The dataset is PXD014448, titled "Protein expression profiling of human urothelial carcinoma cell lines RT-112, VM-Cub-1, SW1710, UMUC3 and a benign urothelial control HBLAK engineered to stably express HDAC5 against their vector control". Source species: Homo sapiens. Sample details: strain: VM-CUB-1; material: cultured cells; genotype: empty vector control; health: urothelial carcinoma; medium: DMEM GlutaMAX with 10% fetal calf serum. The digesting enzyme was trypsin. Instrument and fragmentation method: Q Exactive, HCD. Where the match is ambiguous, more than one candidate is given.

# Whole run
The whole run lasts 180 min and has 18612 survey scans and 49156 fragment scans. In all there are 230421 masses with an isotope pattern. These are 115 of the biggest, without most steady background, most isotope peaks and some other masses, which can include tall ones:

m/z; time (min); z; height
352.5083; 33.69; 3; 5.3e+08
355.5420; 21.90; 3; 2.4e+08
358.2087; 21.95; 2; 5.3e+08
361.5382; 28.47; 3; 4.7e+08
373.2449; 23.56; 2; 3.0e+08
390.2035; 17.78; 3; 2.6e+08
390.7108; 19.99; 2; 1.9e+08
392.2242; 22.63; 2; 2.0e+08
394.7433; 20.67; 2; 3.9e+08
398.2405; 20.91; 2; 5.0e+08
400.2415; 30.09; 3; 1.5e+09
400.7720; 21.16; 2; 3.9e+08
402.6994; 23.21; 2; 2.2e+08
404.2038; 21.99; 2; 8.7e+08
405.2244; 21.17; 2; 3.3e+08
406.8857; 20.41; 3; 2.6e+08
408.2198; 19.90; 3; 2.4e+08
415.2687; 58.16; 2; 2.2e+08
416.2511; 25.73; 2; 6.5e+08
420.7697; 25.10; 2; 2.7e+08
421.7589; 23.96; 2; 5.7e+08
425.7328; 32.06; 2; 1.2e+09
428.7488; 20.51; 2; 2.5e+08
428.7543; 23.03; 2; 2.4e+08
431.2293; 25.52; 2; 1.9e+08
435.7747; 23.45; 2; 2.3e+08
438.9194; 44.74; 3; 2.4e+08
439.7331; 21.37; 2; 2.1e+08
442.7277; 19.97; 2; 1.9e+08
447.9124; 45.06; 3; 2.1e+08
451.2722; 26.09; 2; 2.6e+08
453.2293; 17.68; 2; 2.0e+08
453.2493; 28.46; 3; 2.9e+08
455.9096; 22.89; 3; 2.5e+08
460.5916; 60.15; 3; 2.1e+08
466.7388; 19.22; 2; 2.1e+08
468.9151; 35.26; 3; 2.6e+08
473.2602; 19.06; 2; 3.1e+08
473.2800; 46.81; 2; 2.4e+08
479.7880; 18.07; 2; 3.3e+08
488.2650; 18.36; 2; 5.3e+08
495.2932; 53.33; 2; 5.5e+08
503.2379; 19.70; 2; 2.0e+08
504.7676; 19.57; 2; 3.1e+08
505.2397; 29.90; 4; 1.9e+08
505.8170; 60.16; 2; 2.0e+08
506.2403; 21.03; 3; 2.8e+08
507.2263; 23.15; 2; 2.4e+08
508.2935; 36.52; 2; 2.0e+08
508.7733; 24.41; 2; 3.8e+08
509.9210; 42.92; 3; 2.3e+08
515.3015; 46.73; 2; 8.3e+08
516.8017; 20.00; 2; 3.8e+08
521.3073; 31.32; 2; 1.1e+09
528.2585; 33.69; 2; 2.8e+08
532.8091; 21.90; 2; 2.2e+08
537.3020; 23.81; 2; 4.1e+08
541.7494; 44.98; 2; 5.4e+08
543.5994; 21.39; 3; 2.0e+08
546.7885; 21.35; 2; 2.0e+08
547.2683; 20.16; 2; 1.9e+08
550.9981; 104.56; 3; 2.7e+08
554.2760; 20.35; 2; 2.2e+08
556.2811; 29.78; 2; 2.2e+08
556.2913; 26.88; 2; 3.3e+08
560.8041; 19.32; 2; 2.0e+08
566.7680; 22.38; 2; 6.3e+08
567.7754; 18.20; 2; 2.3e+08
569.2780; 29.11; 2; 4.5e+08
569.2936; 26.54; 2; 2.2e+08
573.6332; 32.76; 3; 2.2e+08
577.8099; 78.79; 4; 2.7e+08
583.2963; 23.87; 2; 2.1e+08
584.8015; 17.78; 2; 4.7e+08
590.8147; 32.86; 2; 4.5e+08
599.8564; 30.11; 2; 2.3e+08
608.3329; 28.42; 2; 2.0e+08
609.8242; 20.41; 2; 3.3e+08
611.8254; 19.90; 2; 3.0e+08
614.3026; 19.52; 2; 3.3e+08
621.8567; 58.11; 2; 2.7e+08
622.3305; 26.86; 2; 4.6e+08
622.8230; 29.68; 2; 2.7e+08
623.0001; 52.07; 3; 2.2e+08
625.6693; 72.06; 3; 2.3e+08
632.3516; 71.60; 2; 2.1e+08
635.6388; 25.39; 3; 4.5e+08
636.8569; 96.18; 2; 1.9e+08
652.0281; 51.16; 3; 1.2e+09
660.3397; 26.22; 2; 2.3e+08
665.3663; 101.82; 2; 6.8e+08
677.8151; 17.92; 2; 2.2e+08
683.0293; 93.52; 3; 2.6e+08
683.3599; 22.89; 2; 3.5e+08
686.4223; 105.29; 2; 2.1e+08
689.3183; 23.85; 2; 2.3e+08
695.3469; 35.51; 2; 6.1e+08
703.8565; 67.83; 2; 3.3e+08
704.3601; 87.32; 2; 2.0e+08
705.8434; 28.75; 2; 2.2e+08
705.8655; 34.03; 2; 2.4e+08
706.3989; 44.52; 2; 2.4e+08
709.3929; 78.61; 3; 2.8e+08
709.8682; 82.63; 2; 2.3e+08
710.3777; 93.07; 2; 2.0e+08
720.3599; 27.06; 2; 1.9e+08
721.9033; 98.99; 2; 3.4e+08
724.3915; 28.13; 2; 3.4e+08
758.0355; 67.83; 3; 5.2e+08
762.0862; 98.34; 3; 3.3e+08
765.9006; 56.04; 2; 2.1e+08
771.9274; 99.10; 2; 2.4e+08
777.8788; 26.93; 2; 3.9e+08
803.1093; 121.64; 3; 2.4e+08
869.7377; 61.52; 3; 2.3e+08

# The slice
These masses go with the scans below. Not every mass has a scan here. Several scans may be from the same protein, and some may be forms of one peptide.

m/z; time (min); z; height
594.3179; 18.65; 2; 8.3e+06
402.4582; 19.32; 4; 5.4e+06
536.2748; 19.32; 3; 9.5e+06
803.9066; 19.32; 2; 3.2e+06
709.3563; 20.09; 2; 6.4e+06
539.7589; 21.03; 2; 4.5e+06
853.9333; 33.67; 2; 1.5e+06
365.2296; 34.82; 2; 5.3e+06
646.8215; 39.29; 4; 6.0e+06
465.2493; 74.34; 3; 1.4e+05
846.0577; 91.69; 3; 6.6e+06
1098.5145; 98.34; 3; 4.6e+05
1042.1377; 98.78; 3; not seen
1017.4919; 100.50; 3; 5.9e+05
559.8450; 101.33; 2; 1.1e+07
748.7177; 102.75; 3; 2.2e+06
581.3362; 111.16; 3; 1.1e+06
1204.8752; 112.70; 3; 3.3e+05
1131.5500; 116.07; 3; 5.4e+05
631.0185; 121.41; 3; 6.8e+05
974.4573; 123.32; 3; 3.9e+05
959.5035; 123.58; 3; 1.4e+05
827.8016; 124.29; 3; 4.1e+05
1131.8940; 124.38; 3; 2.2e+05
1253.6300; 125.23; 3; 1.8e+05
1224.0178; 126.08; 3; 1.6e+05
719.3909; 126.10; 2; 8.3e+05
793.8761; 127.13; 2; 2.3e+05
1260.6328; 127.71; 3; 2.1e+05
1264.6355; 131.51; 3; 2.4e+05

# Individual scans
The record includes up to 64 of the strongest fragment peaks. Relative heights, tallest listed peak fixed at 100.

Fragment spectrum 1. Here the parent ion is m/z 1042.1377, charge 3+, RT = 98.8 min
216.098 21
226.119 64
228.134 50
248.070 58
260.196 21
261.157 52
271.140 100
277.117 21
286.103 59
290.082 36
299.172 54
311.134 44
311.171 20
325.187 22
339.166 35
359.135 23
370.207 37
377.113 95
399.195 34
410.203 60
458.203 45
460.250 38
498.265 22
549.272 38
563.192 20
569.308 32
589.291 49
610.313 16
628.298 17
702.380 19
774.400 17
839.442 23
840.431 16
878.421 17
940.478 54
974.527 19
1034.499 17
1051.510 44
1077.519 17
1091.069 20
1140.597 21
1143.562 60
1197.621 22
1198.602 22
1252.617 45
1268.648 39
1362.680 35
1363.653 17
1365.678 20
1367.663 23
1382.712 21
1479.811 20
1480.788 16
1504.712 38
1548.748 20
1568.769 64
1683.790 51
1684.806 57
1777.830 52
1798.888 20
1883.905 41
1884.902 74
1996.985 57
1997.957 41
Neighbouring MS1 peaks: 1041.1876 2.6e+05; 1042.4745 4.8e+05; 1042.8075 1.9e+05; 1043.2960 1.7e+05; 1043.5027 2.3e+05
Peptide call: SC(+57.02)EWFEPSPQVTATHDGGFLSLEC(+57.02)EIK
How sure: 0.90
Competing matches: none found
Source protein: NBAS subunit of NRZ tethering complex (NBAS, A2RRP1)
Marked peaks:
| m/z | ion |
|---|---|
| 260.20 | y_2 |
| 549.27 | y_4 |
| 878.42 | y_7 |
| 1252.62 | y_11 |
| 1367.66 | y_12 |
| 1504.71 | y_13 |
| 1777.83 | y_16 |
| 1051.51 | y_19(2+) |
| 1143.56 | y_21(2+) |
| 248.07 | b_2 |
| 377.11 | b_3 |
| 563.19 | b_4 |
| 589.29 | y_10-18(2+) |
| 325.19 | internal PQV |
| 410.20 | internal PSPQ |

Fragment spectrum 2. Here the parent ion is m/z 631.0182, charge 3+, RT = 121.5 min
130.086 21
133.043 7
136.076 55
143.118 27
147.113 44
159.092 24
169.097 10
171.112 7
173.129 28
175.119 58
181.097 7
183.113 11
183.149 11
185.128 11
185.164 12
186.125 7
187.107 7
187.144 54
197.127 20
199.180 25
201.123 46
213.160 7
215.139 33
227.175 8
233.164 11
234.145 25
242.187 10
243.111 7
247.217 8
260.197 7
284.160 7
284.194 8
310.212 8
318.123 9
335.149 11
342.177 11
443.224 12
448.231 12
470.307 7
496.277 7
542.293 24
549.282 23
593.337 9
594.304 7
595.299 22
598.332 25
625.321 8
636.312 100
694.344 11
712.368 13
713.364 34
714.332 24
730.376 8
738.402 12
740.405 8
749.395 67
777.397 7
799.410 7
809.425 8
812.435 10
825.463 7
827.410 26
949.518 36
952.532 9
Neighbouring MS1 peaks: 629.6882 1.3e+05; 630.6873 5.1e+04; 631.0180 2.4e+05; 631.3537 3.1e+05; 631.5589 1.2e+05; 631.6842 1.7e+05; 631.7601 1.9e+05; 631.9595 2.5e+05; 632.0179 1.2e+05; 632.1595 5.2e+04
Peptide call: LSNQVSTIVSLLSTLC(+57.02)R
How sure: 0.99
Competing matches: none found
Source protein: E3 ubiquitin-protein ligase HECTD1 (HECTD1, Q9ULT8)
Marked peaks:
| m/z | ion |
|---|---|
| 175.12 | y_1 |
| 335.15 | y_2 |
| 448.23 | y_3 |
| 549.28 | y_4 |
| 636.31 | y_5 |
| 749.40 | y_6 |
| 949.52 | y_8 |
| 201.12 | b_2 |
| 443.22 | b_4 |
| 542.29 | b_5 |
| 730.38 | b_7 |
| 318.12 | y_2-17 |
| 183.11 | b_2-18 |
| 712.37 | b_7-18 |
| 173.13 | a_2 |
| 342.18 | internal NQV |
| 133.04 | imm. C(cam) |

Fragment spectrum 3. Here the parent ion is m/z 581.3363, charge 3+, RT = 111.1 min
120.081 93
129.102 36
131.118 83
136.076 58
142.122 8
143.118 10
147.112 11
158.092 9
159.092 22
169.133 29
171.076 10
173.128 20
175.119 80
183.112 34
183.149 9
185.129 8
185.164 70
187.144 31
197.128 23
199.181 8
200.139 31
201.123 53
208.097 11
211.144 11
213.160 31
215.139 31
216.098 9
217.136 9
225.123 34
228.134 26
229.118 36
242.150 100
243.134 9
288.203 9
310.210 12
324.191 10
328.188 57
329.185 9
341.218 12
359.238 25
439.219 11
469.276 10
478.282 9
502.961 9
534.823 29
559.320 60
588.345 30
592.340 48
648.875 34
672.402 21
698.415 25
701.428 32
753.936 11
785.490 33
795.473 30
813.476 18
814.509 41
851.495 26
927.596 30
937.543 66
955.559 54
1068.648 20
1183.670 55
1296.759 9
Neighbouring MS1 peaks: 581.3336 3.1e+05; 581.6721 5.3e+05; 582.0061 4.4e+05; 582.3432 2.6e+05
Peptide call: no peptide assigned

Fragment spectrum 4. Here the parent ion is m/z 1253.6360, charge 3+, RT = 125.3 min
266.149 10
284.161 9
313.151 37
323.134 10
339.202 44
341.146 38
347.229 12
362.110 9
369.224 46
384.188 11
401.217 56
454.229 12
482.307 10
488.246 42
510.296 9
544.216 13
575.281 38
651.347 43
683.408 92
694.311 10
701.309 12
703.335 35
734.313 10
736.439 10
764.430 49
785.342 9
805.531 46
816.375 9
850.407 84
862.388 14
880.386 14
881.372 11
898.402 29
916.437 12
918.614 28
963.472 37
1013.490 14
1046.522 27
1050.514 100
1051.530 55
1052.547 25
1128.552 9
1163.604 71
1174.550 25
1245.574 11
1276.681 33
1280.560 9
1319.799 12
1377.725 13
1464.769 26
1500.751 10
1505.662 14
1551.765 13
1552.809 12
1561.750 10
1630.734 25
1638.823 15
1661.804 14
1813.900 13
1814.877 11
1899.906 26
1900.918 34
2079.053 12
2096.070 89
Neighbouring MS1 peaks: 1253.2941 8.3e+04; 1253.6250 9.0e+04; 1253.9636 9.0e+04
Peptide call: TQSTFEGFPQSPLQIPVSSSSSSTLLSLFQSSPER with an M+2 precursor
How sure: 0.90
Competing matches: none found
Source protein: Melanoma-associated antigen C1 (MAGEC1, O60732)
Marked peaks:
| m/z | ion |
|---|---|
| 401.22 | y_3 |
| 488.25 | y_4 |
| 575.28 | y_5 |
| 703.34 | y_6 |
| 850.41 | y_7 |
| 963.47 | y_8 |
| 1050.51 | y_9 |
| 1163.60 | y_10 |
| 1276.68 | y_11 |
| 1377.73 | y_12 |
| 1464.77 | y_13 |
| 1638.82 | y_15 |
| 1899.91 | y_18 |
| 2096.07 | y_20 |
| 694.31 | b_6 |
| 898.40 | b_8 |
| 1661.80 | b_15 |
| 384.19 | y_3-17 |
| 2079.05 | y_20-17 |
| 734.31 | b_7-17 |
| 880.39 | b_8-18 |
| 881.37 | b_8-17 |
| 266.15 | internal PVS-18 |
| 284.16 | internal PVS |
| 313.15 | internal PQS |
| 339.20 | internal PLQ |
| 651.35 | internal PQSPLQ |
| 1900.92 | y_18+i |

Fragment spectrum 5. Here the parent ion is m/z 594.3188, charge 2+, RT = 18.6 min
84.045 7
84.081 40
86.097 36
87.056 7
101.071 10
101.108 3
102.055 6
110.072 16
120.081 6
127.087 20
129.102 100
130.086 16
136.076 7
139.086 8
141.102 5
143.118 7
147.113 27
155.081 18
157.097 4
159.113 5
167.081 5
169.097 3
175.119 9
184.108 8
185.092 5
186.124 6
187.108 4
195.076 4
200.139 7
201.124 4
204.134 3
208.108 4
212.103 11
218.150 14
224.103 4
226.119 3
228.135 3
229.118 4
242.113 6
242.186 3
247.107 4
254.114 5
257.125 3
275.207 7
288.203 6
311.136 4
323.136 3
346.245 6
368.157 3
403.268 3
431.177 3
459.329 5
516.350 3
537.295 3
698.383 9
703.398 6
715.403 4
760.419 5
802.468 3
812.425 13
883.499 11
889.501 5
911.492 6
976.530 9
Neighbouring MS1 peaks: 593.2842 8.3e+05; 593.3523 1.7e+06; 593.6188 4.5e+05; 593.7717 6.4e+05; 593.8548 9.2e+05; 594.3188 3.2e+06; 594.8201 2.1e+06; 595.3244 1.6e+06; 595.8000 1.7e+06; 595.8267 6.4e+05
Peptide call: no reliable match

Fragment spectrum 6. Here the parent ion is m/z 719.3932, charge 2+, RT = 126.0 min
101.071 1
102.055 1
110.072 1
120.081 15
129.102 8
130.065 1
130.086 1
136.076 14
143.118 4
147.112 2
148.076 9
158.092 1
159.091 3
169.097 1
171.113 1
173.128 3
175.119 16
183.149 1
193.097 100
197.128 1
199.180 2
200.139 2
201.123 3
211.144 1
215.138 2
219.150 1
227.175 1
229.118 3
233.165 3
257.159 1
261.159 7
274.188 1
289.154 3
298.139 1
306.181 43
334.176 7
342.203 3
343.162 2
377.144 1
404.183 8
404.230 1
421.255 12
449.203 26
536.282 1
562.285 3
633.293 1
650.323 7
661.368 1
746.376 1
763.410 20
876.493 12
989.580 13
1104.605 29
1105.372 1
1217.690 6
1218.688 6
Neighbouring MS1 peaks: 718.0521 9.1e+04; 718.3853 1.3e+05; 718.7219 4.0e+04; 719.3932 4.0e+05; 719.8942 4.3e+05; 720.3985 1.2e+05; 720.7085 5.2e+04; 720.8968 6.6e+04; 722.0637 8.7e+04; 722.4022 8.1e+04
Peptide call: (+57.02)-YLDLILNDFVR
How sure: 0.90
Competing matches: none found
Source protein: Lysine--tRNA ligase (KARS1, Q15046)
Marked peaks:
| m/z | ion |
|---|---|
| 175.12 | y_1 |
| 274.19 | y_2 |
| 421.26 | y_3 |
| 536.28 | y_4 |
| 650.32 | y_5 |
| 763.41 | y_6 |
| 876.49 | y_7 |
| 989.58 | y_8 |
| 1104.61 | y_9 |
| 1217.69 | y_10 |
| 334.18 | b_2 |
| 449.20 | b_3 |
| 562.29 | b_4 |
| 158.09 | y_1-17 |
| 257.16 | y_2-17 |
| 404.23 | y_3-17 |
| 746.38 | y_6-17 |
| 193.10 | a_1 |
| 306.18 | a_2 |
| 199.18 | internal LI-28 |
| 201.12 | internal LD-28 |
| 227.18 | internal LI |
| 229.12 | internal LD |
| 342.20 | internal LDL |
| 343.16 | internal LND |
| 377.14 | internal NDF |
| 120.08 | imm. F |
| 136.08 | imm. Y |
| 1218.69 | y_10+i |

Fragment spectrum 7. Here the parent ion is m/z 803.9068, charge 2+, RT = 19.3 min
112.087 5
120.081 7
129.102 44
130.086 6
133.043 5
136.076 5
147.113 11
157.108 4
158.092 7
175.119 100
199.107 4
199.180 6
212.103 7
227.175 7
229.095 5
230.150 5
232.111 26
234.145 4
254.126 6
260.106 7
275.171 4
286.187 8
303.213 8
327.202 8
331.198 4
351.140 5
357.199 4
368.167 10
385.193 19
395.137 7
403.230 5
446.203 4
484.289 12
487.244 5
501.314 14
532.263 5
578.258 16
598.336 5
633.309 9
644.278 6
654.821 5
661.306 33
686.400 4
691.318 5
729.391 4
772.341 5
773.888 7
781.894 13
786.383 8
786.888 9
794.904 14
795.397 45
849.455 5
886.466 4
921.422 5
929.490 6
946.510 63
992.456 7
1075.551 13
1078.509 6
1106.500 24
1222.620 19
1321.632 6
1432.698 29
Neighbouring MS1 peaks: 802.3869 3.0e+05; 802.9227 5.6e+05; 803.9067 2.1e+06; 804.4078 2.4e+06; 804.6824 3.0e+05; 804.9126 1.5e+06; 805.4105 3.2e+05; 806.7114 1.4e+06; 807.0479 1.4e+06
Peptide call: GGNRFEPYANPTKR
How sure: 0.99
Competing matches: none found
Source protein: Heterogeneous nuclear ribonucleoprotein M (HNRNPM, P52272)
Marked peaks:
| m/z | ion |
|---|---|
| 175.12 | y_1 |
| 303.21 | y_2 |
| 501.31 | y_4 |
| 686.40 | y_6 |
| 849.46 | y_7 |
| 946.51 | y_8 |
| 1075.55 | y_9 |
| 1222.62 | y_10 |
| 229.10 | b_3 |
| 385.19 | b_4 |
| 532.26 | b_5 |
| 661.31 | b_6 |
| 921.42 | b_8 |
| 992.46 | b_9 |
| 1106.50 | b_10 |
| 1432.70 | b_13 |
| 157.11 | y_1-18 |
| 158.09 | y_1-17 |
| 286.19 | y_2-17 |
| 484.29 | y_4-17 |
| 598.34 | y_5-17 |
| 929.49 | y_8-17 |
| 368.17 | b_4-17 |
| 644.28 | b_6-17 |
| 357.20 | a_4 |
| 633.31 | a_6 |
| 1078.51 | a_10 |
| 794.90 | prec-18(2+) |
| 795.40 | prec-17(2+) |
| 199.11 | internal PT |
| 212.10 | internal NP |
| 230.15 | internal TK |
| 327.20 | internal PTK |
| 446.20 | internal PYAN |
| 112.09 | imm. R-17 |
| 120.08 | imm. F |
| 136.08 | imm. Y |

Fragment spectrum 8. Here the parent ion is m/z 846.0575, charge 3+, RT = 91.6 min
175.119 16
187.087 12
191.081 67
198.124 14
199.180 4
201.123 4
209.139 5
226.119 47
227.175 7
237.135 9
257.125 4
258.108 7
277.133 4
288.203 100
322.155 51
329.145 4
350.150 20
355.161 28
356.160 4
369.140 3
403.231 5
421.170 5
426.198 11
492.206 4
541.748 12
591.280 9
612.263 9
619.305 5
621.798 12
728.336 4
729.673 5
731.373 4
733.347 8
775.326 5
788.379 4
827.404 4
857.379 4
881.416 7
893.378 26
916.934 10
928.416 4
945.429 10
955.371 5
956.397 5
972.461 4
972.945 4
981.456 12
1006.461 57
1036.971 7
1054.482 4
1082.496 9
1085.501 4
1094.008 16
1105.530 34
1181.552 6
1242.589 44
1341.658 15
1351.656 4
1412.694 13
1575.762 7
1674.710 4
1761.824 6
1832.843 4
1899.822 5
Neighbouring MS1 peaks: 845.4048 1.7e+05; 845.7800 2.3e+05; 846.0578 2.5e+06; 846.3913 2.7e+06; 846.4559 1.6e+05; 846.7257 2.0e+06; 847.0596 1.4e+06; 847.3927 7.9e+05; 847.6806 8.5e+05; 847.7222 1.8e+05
Peptide call: YWPQEAGEYAVHVLC(+57.02)NSEDIR
How sure: 0.99
Competing matches: none found
Source protein: Filamin-A (FLNA, P21333)
Marked peaks:
| m/z | ion |
|---|---|
| 175.12 | y_1 |
| 288.20 | y_2 |
| 403.23 | y_3 |
| 619.31 | y_5 |
| 733.35 | y_6 |
| 893.38 | y_7 |
| 1006.46 | y_8 |
| 1105.53 | y_9 |
| 1242.59 | y_10 |
| 621.80 | y_10(2+) |
| 1341.66 | y_11 |
| 1412.69 | y_12 |
| 1575.76 | y_13 |
| 788.38 | y_13(2+) |
| 1761.82 | y_15 |
| 881.42 | y_15(2+) |
| 916.93 | y_16(2+) |
| 981.46 | y_17(2+) |
| 1094.01 | y_19(2+) |
| 729.67 | y_19(3+) |
| 350.15 | b_2 |
| 972.95 | y_17-17(2+) |
| 1036.97 | y_18-17(2+) |
| 1085.50 | y_19-17(2+) |
| 322.16 | a_2 |
| 198.12 | internal PQ-28 |
| 209.14 | internal VH-28 |
| 226.12 | internal PQ |
| 237.14 | internal VH |
| 258.11 | internal QE |
| 329.15 | internal QEA |
| 355.16 | internal PQE |
| 421.17 | internal AGEY |
| 426.20 | internal PQEA |
| 612.26 | internal PQEAGE |

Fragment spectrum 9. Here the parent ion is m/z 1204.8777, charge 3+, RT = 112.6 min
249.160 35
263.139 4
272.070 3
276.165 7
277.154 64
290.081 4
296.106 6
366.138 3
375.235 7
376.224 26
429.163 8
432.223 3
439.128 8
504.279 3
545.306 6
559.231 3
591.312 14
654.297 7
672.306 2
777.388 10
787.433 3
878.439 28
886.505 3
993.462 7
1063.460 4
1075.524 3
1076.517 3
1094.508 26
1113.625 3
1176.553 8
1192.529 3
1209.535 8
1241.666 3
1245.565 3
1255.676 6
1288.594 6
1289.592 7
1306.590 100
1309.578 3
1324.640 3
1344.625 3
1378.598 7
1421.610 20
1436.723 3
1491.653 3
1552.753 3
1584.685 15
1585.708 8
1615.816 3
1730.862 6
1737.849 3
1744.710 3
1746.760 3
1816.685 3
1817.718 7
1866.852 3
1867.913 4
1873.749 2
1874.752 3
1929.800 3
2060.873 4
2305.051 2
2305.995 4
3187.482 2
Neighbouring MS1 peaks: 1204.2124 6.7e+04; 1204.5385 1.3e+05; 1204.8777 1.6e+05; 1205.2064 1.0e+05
Peptide call: unknown

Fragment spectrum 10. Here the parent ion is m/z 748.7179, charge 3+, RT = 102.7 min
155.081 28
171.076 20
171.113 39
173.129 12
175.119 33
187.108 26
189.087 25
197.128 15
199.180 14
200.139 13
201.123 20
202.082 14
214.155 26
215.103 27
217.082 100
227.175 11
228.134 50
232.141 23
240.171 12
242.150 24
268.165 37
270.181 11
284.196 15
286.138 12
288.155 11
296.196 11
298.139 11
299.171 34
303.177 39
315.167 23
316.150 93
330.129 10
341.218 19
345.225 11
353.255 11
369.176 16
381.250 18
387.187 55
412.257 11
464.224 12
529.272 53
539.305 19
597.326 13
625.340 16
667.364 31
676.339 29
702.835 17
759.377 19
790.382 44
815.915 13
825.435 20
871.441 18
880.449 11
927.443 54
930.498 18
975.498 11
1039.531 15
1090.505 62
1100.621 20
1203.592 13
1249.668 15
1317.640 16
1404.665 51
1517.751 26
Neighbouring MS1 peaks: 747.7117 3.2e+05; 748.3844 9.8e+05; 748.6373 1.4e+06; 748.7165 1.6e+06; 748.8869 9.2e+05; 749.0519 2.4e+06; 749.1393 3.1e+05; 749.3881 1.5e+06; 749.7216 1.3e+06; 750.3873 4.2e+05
Peptide call: TDVAVQIISNIYHNFPEQR
How sure: 0.99
Competing matches: none found
Source protein: RNA helicase aquarius (AQR, O60306)
Marked peaks:
| m/z | ion |
|---|---|
| 175.12 | y_1 |
| 303.18 | y_2 |
| 529.27 | y_4 |
| 676.34 | y_5 |
| 790.38 | y_6 |
| 927.44 | y_7 |
| 464.22 | y_7(2+) |
| 1090.51 | y_8 |
| 1203.59 | y_9 |
| 1317.64 | y_10 |
| 1404.67 | y_11 |
| 702.84 | y_11(2+) |
| 1517.75 | y_12 |
| 759.38 | y_12(2+) |
| 815.92 | y_13(2+) |
| 217.08 | b_2 |
| 316.15 | b_3 |
| 387.19 | b_4 |
| 871.44 | y_14-17(2+) |
| 298.14 | b_3-18 |
| 369.18 | b_4-18 |
| 189.09 | a_2 |
| 288.16 | a_3 |
| 171.11 | internal VA |
| 173.13 | internal IS-28 |
| 187.11 | internal DV-28 |
| 199.18 | internal II-28 |
| 200.14 | internal VQ-28 |
| 201.12 | internal IS |
| 202.08 | internal SN |
| 214.16 | internal QI-28 |
| 215.10 | internal DV |
| 227.18 | internal II |
| 228.13 | internal VQ |
| 242.15 | internal QI |
| 270.18 | internal VAV |
| 286.14 | internal DVA |
| 299.17 | internal AVQ |
| 315.17 | internal ISN |
| 341.22 | internal VQI |
| 412.26 | internal AVQI |

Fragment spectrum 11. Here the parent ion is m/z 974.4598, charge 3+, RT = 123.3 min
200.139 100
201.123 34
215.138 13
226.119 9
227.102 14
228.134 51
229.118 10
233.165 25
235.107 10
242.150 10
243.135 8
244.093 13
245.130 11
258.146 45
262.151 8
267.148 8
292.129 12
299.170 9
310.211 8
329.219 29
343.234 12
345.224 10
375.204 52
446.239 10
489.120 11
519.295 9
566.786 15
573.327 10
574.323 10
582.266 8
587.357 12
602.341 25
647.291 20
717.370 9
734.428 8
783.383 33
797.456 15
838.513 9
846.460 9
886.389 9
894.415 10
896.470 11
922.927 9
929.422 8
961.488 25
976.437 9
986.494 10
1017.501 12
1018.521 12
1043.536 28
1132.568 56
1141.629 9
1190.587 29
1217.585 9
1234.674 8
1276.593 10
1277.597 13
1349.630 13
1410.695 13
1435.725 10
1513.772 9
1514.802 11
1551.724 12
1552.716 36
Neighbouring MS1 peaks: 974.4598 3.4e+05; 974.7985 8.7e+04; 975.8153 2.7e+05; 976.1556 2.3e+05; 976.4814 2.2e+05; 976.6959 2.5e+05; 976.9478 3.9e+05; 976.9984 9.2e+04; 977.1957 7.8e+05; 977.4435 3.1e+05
Peptide call: SLGVPGDASYTC(+57.02)ETAGYFFLYQVMSR with an M+2 precursor
How sure: 0.90
Competing matches: none found
Source protein: RNA helicase aquarius (AQR, O60306)
Marked peaks:
| m/z | ion |
|---|---|
| 262.15 | y_2 |
| 783.38 | y_6 |
| 896.47 | y_7 |
| 1043.54 | y_8 |
| 1190.59 | y_9 |
| 1410.70 | y_11 |
| 201.12 | b_2 |
| 258.15 | b_3 |
| 929.42 | b_10-18 |

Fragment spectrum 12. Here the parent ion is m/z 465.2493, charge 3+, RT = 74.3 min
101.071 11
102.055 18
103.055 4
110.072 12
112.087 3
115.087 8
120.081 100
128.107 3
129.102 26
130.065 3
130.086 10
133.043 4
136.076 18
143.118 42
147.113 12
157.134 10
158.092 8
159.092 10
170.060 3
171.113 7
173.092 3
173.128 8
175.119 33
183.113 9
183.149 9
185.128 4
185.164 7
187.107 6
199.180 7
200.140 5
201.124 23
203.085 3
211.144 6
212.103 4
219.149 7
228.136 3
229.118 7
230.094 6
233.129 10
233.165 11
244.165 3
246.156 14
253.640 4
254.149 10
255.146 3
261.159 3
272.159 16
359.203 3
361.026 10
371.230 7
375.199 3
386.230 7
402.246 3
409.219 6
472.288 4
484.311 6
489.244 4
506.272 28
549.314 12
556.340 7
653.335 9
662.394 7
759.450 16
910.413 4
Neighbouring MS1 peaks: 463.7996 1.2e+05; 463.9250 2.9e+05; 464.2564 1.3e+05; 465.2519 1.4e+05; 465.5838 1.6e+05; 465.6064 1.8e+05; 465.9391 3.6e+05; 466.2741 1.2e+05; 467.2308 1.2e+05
Peptide call: VTAVIPC(+57.02)FPYAR
How sure: 0.99
Competing matches: none found
Source protein: Ribose-phosphate pyrophosphokinase 2 (PRPS2, P11908) (or a close relative)
Marked peaks:
| m/z | ion |
|---|---|
| 175.12 | y_1 |
| 246.16 | y_2 |
| 409.22 | y_3 |
| 506.27 | y_4 |
| 253.64 | y_4(2+) |
| 653.34 | y_5 |
| 910.41 | y_7 |
| 201.12 | b_2 |
| 272.16 | b_3 |
| 371.23 | b_4 |
| 484.31 | b_5 |
| 158.09 | y_1-17 |
| 489.24 | y_4-17 |
| 183.11 | b_2-18 |
| 254.15 | b_3-18 |
| 173.13 | a_2 |
| 244.17 | a_3 |
| 143.12 | internal AV-28 |
| 171.11 | internal AV |
| 173.09 | internal TA |
| 183.15 | internal IP-28 |
| 211.14 | internal IP |
| 112.09 | imm. R-17 |
| 120.08 | imm. F |
| 133.04 | imm. C(cam) |
| 136.08 | imm. Y |

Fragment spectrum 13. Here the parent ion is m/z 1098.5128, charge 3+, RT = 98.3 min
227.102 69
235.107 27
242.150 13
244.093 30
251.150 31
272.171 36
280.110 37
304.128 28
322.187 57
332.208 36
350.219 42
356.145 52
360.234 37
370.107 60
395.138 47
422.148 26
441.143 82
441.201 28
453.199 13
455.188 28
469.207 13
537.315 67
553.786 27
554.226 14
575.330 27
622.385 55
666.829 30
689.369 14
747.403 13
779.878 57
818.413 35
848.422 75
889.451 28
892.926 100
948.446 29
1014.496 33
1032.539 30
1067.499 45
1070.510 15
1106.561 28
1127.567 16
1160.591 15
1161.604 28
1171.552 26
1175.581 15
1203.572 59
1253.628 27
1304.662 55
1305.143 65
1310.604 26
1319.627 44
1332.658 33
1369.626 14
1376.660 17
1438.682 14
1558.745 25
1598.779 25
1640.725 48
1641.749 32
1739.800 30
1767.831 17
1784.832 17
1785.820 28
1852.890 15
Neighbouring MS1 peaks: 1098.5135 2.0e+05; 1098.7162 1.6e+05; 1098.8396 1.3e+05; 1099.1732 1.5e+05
Peptide call: AYC(+57.02)FNPSLSTWNLVSDKQDSLAQC(+57.02)ADFR
How sure: 0.90
Competing matches: none found
Source protein: Protein HIRA (HIRA, P54198)
Marked peaks:
| m/z | ion |
|---|---|
| 322.19 | y_2 |
| 1067.50 | y_9 |
| 1310.60 | y_11 |
| 1438.68 | y_12 |
| 1640.73 | y_14 |
| 1739.80 | y_15 |
| 1852.89 | y_16 |
| 1319.63 | y_23(2+) |
| 1376.66 | y_24(2+) |
| 235.11 | b_2 |
| 395.14 | b_3 |

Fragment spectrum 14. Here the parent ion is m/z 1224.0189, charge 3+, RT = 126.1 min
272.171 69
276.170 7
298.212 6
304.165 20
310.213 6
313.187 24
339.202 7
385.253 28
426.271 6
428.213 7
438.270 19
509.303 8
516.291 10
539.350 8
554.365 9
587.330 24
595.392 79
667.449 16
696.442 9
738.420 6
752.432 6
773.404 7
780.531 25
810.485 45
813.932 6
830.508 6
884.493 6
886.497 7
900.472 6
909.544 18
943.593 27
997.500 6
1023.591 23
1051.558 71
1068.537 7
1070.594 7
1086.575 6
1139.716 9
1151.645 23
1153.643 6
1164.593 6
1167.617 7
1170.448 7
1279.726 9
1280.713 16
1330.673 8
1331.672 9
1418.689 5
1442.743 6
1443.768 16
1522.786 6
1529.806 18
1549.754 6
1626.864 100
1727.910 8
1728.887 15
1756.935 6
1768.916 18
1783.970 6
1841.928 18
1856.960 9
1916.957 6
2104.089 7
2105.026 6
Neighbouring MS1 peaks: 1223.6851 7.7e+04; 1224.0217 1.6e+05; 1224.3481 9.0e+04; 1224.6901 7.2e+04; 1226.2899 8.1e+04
Peptide call: LKLQALIYPVLQALDFNTPSYQQNVNTPILPR with an M+2 precursor
How sure: 0.90
Competing matches: LKLQALIYPVLQALDFN(+0.98)TPSYQQNVNTPILPR with an M+1 precursor (confidence 0.05)
Source protein: Neutral cholesterol ester hydrolase 1 (NCEH1, Q6PIU2)
Marked peaks (top candidate):
| m/z | ion |
|---|---|
| 272.17 | y_2 |
| 385.25 | y_3 |
| 595.39 | y_5 |
| 696.44 | y_6 |
| 810.49 | y_7 |
| 909.54 | y_8 |
| 1023.59 | y_9 |
| 1151.65 | y_10 |
| 1279.73 | y_11 |
| 1529.81 | y_13 |
| 1626.86 | y_14 |
| 813.93 | y_14(2+) |
| 1727.91 | y_15 |
| 1841.93 | y_16 |
| 554.37 | b_5 |
| 667.45 | b_6 |
| 780.53 | b_7 |
| 943.59 | b_8 |
| 1139.72 | b_10 |
| 298.21 | internal ALI |
| 310.21 | internal PVL |
| 313.19 | internal LQA |
| 426.27 | internal LQAL |
| 428.21 | internal QALD |
| 438.27 | internal PVLQ |

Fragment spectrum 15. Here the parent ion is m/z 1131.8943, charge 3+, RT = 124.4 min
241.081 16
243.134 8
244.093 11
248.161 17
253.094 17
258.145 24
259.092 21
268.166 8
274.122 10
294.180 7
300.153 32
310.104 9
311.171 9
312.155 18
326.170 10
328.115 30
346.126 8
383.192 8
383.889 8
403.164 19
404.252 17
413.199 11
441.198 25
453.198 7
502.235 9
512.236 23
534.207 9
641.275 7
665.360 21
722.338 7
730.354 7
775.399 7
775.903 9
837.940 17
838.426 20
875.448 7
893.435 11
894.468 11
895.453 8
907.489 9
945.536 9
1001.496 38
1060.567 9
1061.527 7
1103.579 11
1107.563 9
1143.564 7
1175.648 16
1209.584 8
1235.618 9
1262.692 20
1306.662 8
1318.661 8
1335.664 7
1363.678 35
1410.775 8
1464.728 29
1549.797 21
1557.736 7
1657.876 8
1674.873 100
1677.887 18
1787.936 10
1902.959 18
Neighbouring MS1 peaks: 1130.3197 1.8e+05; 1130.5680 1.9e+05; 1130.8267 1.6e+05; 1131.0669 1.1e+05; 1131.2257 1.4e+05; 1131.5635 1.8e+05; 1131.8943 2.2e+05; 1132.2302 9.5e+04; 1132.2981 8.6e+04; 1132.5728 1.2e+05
Peptide call: EESLAEVVC(+57.02)LEMVDLPLTGAQAELEGEFGKK with an M+2 precursor
How sure: 0.90
Competing matches: none found
Source protein: ER membrane protein complex subunit 1 (EMC1, Q8N766)
Marked peaks:
| m/z | ion |
|---|---|
| 665.36 | y_6 |
| 907.49 | y_8 |
| 1107.56 | y_10 |
| 1235.62 | y_11 |
| 1306.66 | y_12 |
| 1363.68 | y_13 |
| 1464.73 | y_14 |
| 1674.87 | y_16 |
| 837.94 | y_16(2+) |
| 1787.94 | y_17 |
| 894.47 | y_17(2+) |
| 1902.96 | y_18 |
| 259.09 | b_2 |
| 346.13 | b_3 |
| 1657.88 | y_16-17 |
| 241.08 | b_2-18 |
| 328.12 | b_3-18 |
| 441.20 | b_4-18 |
| 512.24 | b_5-18 |
| 641.28 | b_6-18 |
| 243.13 | internal LE |
| 274.12 | internal C(+57.02)L |
| 300.15 | internal AEV |
| 326.17 | internal DLP |
| 403.16 | internal C(+57.02)LE |
| 502.24 | internal VC(+57.02)LE |
| 534.21 | internal C(+57.02)LEM |

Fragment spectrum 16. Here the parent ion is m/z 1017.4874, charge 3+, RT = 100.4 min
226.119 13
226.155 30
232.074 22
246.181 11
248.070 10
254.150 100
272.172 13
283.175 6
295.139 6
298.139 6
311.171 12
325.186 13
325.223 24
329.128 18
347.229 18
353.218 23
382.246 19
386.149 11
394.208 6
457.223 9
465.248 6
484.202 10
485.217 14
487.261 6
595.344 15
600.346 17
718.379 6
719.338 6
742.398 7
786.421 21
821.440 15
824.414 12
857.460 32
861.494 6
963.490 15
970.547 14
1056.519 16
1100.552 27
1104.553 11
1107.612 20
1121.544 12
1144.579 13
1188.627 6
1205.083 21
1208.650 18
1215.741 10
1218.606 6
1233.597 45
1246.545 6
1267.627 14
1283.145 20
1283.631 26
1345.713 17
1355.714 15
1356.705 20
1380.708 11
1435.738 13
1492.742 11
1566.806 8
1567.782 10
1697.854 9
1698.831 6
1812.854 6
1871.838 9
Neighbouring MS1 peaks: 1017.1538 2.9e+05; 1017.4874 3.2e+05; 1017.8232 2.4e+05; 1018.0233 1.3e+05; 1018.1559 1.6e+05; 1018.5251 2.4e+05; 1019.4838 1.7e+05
Peptide call: C(+57.02)APGVVGPAEADIDFDIIRNDNDTFTVK with an M+1 precursor
How sure: 0.40
Competing matches: none found
Source protein: Filamin-A (FLNA, P21333), if the peptide is right
Marked peaks:
| m/z | ion |
|---|---|
| 246.18 | y_2 |
| 347.23 | y_3 |
| 595.34 | y_5 |
| 824.41 | y_7 |
| 1435.74 | y_12 |
| 718.38 | y_12(2+) |
| 1697.85 | y_14 |
| 1812.85 | y_15 |
| 963.49 | y_16(2+) |
| 1056.52 | y_18(2+) |
| 1205.08 | y_21(2+) |
| 1233.60 | y_22(2+) |
| 1283.15 | y_23(2+) |
| 232.07 | b_2 |
| 329.13 | b_3 |
| 386.15 | b_4 |
| 485.22 | b_5 |
| 457.22 | a_5 |
| 226.12 | internal APG |
| 254.15 | internal PGV |
| 298.14 | internal PAE |
| 325.19 | internal APGV |
| 353.22 | internal PGVV |
| 484.20 | internal PAEAD |

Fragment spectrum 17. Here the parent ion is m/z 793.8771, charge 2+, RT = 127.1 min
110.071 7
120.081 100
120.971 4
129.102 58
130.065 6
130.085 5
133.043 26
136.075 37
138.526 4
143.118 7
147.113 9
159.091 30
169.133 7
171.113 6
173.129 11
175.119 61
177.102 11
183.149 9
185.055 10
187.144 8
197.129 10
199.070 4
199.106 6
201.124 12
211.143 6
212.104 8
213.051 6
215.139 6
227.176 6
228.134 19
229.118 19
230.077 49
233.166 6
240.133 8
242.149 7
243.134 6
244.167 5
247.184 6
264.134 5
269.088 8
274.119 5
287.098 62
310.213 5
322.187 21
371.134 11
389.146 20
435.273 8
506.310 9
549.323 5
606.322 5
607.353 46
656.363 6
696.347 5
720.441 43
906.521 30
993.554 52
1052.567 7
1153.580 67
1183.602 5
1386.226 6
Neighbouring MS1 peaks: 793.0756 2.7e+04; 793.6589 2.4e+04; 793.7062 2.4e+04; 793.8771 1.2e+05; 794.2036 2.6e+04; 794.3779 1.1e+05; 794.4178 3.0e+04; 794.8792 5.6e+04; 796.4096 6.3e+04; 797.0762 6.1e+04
Peptide call: DNGFC(+57.02)SWLTAIFR
How sure: 0.99
Competing matches: none found
Source protein: Mechanosensitive cation channel TMEM63B (TMEM63B, Q5T3F8)
Marked peaks:
| m/z | ion |
|---|---|
| 175.12 | y_1 |
| 322.19 | y_2 |
| 435.27 | y_3 |
| 506.31 | y_4 |
| 607.35 | y_5 |
| 720.44 | y_6 |
| 906.52 | y_7 |
| 993.55 | y_8 |
| 1153.58 | y_9 |
| 230.08 | b_2 |
| 287.10 | b_3 |
| 213.05 | b_2-17 |
| 269.09 | b_3-18 |
| 187.14 | internal LT-28 |
| 197.13 | internal LT-18 |
| 215.14 | internal LT |
| 274.12 | internal SW |
| 120.08 | imm. F |
| 133.04 | imm. C(cam) |
| 159.09 | imm. W |

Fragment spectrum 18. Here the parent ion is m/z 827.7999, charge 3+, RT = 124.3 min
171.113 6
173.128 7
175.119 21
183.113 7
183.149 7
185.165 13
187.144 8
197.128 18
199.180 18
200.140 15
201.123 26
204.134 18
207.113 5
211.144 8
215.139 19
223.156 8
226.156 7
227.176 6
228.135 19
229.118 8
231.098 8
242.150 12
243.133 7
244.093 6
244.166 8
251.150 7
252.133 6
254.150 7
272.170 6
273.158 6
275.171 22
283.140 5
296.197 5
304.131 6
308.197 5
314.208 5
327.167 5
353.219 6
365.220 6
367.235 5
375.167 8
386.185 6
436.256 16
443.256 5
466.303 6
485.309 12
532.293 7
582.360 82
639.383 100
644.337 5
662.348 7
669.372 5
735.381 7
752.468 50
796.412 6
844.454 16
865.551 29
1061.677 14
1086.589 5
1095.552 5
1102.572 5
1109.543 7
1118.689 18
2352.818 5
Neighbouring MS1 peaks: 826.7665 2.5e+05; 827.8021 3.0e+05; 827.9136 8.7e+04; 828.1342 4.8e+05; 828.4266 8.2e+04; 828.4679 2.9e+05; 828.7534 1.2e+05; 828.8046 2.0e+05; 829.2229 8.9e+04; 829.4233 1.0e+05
Peptide call: FSSAVGLVTIVEC(+57.02)GPVLLGPPLAGK
How sure: 0.90
Competing matches: none found
Source protein: Monocarboxylate transporter 2 (SLC16A7, O60669)
Marked peaks:
| m/z | ion |
|---|---|
| 204.13 | y_2 |
| 275.17 | y_3 |
| 485.31 | y_5 |
| 582.36 | y_6 |
| 639.38 | y_7 |
| 752.47 | y_8 |
| 865.55 | y_9 |
| 1061.68 | y_11 |
| 1118.69 | y_12 |
| 662.35 | b_7 |
| 304.13 | b_3-18 |
| 375.17 | b_4-18 |
| 644.34 | b_7-18 |
| 844.45 | b_9-18 |
| 207.11 | a_2 |
| 171.11 | internal AV |
| 173.13 | internal VT-28 |
| 183.11 | internal VT-18 |
| 183.15 | internal PL-28 |
| 187.14 | internal TI-28 |
| 197.13 | internal PV |
| 199.18 | internal LL-28 |
| 201.12 | internal VT |
| 211.14 | internal PL |
| 215.14 | internal TI |
| 227.18 | internal LL |
| 228.14 | internal AVG |
| 229.12 | internal VE |
| 242.15 | internal LAG |
| 252.13 | internal GPP |
| 254.15 | internal GPV |
| 296.20 | internal LVT-18 |
| 308.20 | internal PPL |
| 314.21 | internal LVT |
| 365.22 | internal LGPP |
| 367.24 | internal GPVL |
| 436.26 | internal PPLAG |

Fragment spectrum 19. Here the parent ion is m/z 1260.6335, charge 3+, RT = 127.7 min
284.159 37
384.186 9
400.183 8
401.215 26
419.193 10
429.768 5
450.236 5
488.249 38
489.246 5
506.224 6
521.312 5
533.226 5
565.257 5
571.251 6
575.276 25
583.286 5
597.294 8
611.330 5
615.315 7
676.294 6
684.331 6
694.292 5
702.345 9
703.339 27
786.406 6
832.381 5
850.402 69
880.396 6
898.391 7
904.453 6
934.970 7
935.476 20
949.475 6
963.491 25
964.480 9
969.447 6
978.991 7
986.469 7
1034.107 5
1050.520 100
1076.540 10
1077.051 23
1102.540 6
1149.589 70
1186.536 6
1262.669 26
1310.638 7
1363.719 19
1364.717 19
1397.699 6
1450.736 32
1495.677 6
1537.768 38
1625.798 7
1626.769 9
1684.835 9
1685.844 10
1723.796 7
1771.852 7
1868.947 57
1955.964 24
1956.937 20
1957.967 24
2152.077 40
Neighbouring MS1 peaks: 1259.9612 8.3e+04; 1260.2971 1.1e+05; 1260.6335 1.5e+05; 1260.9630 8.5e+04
Peptide call: TQSTFEGFAQSSLQIPVSPSFSSTLVSLFQSSPER with an M+3 precursor
How sure: 0.90
Competing matches: none found
Source protein: Melanoma-associated antigen C1 (MAGEC1, O60732)
Marked peaks:
| m/z | ion |
|---|---|
| 401.22 | y_3 |
| 488.25 | y_4 |
| 575.28 | y_5 |
| 703.34 | y_6 |
| 850.40 | y_7 |
| 963.49 | y_8 |
| 1050.52 | y_9 |
| 1149.59 | y_10 |
| 1262.67 | y_11 |
| 1363.72 | y_12 |
| 1450.74 | y_13 |
| 1537.77 | y_14 |
| 1684.84 | y_15 |
| 1771.85 | y_16 |
| 1868.95 | y_17 |
| 934.97 | y_17(2+) |
| 1955.96 | y_18 |
| 2152.08 | y_20 |
| 1076.54 | y_20(2+) |
| 565.26 | b_5 |
| 694.29 | b_6 |
| 898.39 | b_8 |
| 969.45 | b_9 |
| 1625.80 | b_15 |
| 384.19 | y_3-17 |
| 832.38 | y_7-18 |
| 400.18 | b_4-18 |
| 676.29 | b_6-18 |
| 880.40 | b_8-18 |
| 1495.68 | b_14-17 |
| 284.16 | internal PVS |
| 419.19 | internal SPSF |
| 506.22 | internal PSFSS |
| 615.32 | internal PVSPSF |
| 935.48 | y_17(2+)+i |
| 1077.05 | y_20(2+)+i |
| 1364.72 | y_12+i |
| 1685.84 | y_15+i |

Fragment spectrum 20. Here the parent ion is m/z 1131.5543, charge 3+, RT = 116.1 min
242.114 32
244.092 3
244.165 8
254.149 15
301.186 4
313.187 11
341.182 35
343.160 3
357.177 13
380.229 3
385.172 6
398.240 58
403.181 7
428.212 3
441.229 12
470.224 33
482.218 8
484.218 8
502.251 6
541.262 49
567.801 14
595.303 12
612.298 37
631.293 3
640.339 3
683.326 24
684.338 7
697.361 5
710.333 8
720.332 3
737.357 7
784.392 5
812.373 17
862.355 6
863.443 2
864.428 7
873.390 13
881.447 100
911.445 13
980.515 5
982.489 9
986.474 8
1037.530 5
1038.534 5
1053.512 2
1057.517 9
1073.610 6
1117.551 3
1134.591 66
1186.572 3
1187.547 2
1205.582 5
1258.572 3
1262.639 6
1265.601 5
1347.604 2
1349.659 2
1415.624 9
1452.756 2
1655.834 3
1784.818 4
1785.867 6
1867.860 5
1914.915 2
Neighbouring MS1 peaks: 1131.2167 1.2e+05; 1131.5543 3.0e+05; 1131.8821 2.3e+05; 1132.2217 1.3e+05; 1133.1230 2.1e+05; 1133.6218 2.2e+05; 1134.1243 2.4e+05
Peptide call: unassigned

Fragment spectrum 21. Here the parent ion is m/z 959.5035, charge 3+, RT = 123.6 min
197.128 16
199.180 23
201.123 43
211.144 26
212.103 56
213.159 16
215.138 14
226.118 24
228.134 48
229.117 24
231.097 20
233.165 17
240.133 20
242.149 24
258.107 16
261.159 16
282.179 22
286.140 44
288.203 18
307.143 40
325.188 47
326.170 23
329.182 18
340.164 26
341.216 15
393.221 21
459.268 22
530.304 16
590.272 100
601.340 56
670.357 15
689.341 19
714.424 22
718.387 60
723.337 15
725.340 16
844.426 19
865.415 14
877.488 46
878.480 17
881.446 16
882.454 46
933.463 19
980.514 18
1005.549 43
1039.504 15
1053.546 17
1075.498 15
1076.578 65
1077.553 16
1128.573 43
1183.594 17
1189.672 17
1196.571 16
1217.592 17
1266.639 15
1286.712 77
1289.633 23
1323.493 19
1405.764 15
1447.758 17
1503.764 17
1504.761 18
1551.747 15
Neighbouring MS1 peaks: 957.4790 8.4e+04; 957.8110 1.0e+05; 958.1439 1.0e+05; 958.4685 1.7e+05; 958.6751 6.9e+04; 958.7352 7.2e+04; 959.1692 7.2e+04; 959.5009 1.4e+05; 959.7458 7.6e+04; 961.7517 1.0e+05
Peptide call: LGTAC(+57.02)VLIVGC(+57.02)GGLGC(+57.02)PLAQYLAAAGVGR with an M+2 precursor
How sure: 0.90
Competing matches: none found
Source protein: Adenylyltransferase and sulfurtransferase MOCS3 (MOCS3, O95396)
Marked peaks:
| m/z | ion |
|---|---|
| 459.27 | y_5 |
| 530.30 | y_6 |
| 601.34 | y_7 |
| 714.42 | y_8 |
| 877.49 | y_9 |
| 1005.55 | y_10 |
| 1076.58 | y_11 |
| 1189.67 | y_12 |
| 1286.71 | y_13 |
| 1503.76 | y_15 |
| 1266.64 | y_25(2+) |
| 1128.57 | y_23-17(2+) |
| 325.19 | b_4-18 |
| 1183.59 | b_12-18 |
| 228.13 | internal GGL |
| 282.18 | internal PLA |
| 1504.76 | y_15+i |

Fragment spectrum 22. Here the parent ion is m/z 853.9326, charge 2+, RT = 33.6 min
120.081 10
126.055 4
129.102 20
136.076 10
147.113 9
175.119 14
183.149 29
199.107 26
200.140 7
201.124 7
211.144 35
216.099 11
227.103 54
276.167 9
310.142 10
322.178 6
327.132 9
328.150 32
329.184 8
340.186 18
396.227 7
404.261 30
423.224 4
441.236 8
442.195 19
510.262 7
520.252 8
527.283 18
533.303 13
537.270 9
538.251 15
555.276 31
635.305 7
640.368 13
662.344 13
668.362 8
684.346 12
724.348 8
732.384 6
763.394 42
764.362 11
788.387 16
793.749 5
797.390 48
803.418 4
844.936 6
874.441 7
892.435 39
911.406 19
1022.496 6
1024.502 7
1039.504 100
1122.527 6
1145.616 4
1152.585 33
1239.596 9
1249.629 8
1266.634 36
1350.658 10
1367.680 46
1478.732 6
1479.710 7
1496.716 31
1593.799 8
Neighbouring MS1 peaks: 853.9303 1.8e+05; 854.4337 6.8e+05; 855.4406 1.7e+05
Peptide call: LPETNLFETEETRK
How sure: 0.99
Competing matches: none found
Source protein: Lysine--tRNA ligase (KARS1, Q15046)
Marked peaks:
| m/z | ion |
|---|---|
| 147.11 | y_1 |
| 404.26 | y_3 |
| 533.30 | y_4 |
| 662.34 | y_5 |
| 763.39 | y_6 |
| 892.44 | y_7 |
| 1039.50 | y_8 |
| 520.25 | y_8(2+) |
| 1152.59 | y_9 |
| 1266.63 | y_10 |
| 1367.68 | y_11 |
| 684.35 | y_11(2+) |
| 1496.72 | y_12 |
| 797.39 | y_13(2+) |
| 211.14 | b_2 |
| 340.19 | b_3 |
| 441.24 | b_4 |
| 555.28 | b_5 |
| 668.36 | b_6 |
| 129.10 | y_1-18 |
| 1350.66 | y_11-17 |
| 1479.71 | y_12-17 |
| 788.39 | y_13-18(2+) |
| 322.18 | b_3-18 |
| 423.22 | b_4-18 |
| 537.27 | b_5-18 |
| 538.25 | b_5-17 |
| 183.15 | a_2 |
| 527.28 | a_5 |
| 640.37 | a_6 |
| 844.94 | prec-18(2+) |
| 199.11 | internal PE-28 |
| 216.10 | internal TN |
| 227.10 | internal PE |
| 310.14 | internal PET-18 |
| 328.15 | internal PET |
| 329.18 | internal TNL |
| 442.20 | internal PETN |
| 120.08 | imm. F |

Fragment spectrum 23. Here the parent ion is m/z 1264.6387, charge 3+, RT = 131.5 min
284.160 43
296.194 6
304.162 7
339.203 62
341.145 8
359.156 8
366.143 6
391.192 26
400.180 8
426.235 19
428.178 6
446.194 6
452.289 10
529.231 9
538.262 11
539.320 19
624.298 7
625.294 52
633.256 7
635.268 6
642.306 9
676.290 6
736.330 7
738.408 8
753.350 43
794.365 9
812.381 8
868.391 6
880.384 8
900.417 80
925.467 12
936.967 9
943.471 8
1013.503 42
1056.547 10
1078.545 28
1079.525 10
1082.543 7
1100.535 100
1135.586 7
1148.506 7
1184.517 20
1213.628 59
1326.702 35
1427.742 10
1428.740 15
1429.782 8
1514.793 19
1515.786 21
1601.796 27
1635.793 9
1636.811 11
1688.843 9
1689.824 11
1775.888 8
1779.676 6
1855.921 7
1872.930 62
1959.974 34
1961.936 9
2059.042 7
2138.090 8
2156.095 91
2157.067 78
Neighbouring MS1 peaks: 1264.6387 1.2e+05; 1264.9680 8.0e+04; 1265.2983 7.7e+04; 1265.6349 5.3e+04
Peptide call: TQSTFEGFAQSPLQIPVSPSSSSTLLSLFQSFSER with an M+1 precursor
How sure: 0.99
Competing matches: none found
Source protein: Melanoma-associated antigen C1 (MAGEC1, O60732)
Marked peaks:
| m/z | ion |
|---|---|
| 304.16 | y_2 |
| 391.19 | y_3 |
| 538.26 | y_4 |
| 625.29 | y_5 |
| 753.35 | y_6 |
| 900.42 | y_7 |
| 1013.50 | y_8 |
| 1100.54 | y_9 |
| 1213.63 | y_10 |
| 1326.70 | y_11 |
| 1427.74 | y_12 |
| 1514.79 | y_13 |
| 1601.80 | y_14 |
| 1688.84 | y_15 |
| 1775.89 | y_16 |
| 1872.93 | y_17 |
| 936.97 | y_17(2+) |
| 1959.97 | y_18 |
| 2059.04 | y_19 |
| 2156.10 | y_20 |
| 1078.55 | y_20(2+) |
| 1184.52 | b_11 |
| 1635.79 | b_15 |
| 736.33 | y_6-17 |
| 1855.92 | y_17-17 |
| 2138.09 | y_20-18 |
| 400.18 | b_4-18 |
| 676.29 | b_6-18 |
| 880.38 | b_8-18 |
| 284.16 | internal PVS |
| 339.20 | internal PLQ |
| 359.16 | internal SPSS |
| 426.24 | internal QSPL |
| 452.29 | internal PLQI |
| 1428.74 | y_12+i |
| 1515.79 | y_13+i |

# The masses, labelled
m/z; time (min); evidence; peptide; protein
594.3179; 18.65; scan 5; unknown; -
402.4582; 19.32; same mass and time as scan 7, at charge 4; GGNRFEPYANPTKR; HNRNPM
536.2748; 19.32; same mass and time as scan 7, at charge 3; GGNRFEPYANPTKR; HNRNPM
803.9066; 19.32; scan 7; GGNRFEPYANPTKR; HNRNPM
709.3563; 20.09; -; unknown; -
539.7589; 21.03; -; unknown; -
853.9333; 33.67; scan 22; LPETNLFETEETRK; KARS1
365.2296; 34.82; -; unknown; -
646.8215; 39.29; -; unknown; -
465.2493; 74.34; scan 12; VTAVIPC(+57.02)FPYAR; PRPS2 (or a close relative)
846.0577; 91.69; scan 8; YWPQEAGEYAVHVLC(+57.02)NSEDIR; FLNA
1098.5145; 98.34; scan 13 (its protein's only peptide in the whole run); AYC(+57.02)FNPSLSTWNLVSDKQDSLAQC(+57.02)ADFR; HIRA (rests on one peptide)
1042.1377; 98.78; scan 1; SC(+57.02)EWFEPSPQVTATHDGGFLSLEC(+57.02)EIK; NBAS
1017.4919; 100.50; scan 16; C(+57.02)APGVVGPAEADIDFDIIRNDNDTFTVK with an M+1 precursor (only a guess); FLNA, if the peptide is right
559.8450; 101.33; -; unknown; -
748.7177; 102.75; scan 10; TDVAVQIISNIYHNFPEQR; AQR
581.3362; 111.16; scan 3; unknown; -
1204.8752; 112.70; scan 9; unknown; -
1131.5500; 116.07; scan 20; unknown; -
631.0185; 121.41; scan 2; LSNQVSTIVSLLSTLC(+57.02)R; HECTD1
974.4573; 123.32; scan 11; SLGVPGDASYTC(+57.02)ETAGYFFLYQVMSR with an M+2 precursor; AQR
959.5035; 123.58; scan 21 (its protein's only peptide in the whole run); LGTAC(+57.02)VLIVGC(+57.02)GGLGC(+57.02)PLAQYLAAAGVGR with an M+2 precursor; MOCS3 (rests on one peptide)
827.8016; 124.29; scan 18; FSSAVGLVTIVEC(+57.02)GPVLLGPPLAGK; SLC16A7
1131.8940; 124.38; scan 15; EESLAEVVC(+57.02)LEMVDLPLTGAQAELEGEFGKK with an M+2 precursor; EMC1
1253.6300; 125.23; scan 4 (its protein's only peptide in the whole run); TQSTFEGFPQSPLQIPVSSSSSSTLLSLFQSSPER with an M+2 precursor; MAGEC1 (rests on one peptide)
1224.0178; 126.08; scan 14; LKLQALIYPVLQALDFNTPSYQQNVNTPILPR with an M+2 precursor; NCEH1
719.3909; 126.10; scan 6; (+57.02)-YLDLILNDFVR; KARS1
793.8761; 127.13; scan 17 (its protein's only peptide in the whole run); DNGFC(+57.02)SWLTAIFR; TMEM63B (rests on one peptide)
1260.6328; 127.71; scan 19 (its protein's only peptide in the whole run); TQSTFEGFAQSSLQIPVSPSFSSTLVSLFQSSPER with an M+3 precursor; MAGEC1 (rests on one peptide)
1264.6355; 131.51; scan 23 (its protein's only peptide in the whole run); TQSTFEGFAQSPLQIPVSPSSSSTLLSLFQSFSER with an M+1 precursor; MAGEC1 (rests on one peptide)

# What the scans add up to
- Scans 4, 19 and 23: 3 peptides of Melanoma-associated antigen C1 (MAGEC1, O60732). These scans cover residues 221-325 of its 1142 residues.
- Scans 6 and 22: 2 peptides of Lysine--tRNA ligase (KARS1, Q15046). These scans cover residues 231-241 and 408-421 of its 597 residues.
- Scans 10 and 11: 2 peptides of RNA helicase aquarius (AQR, O60306). These scans cover residues 830-848 and 918-943 of its 1485 residues.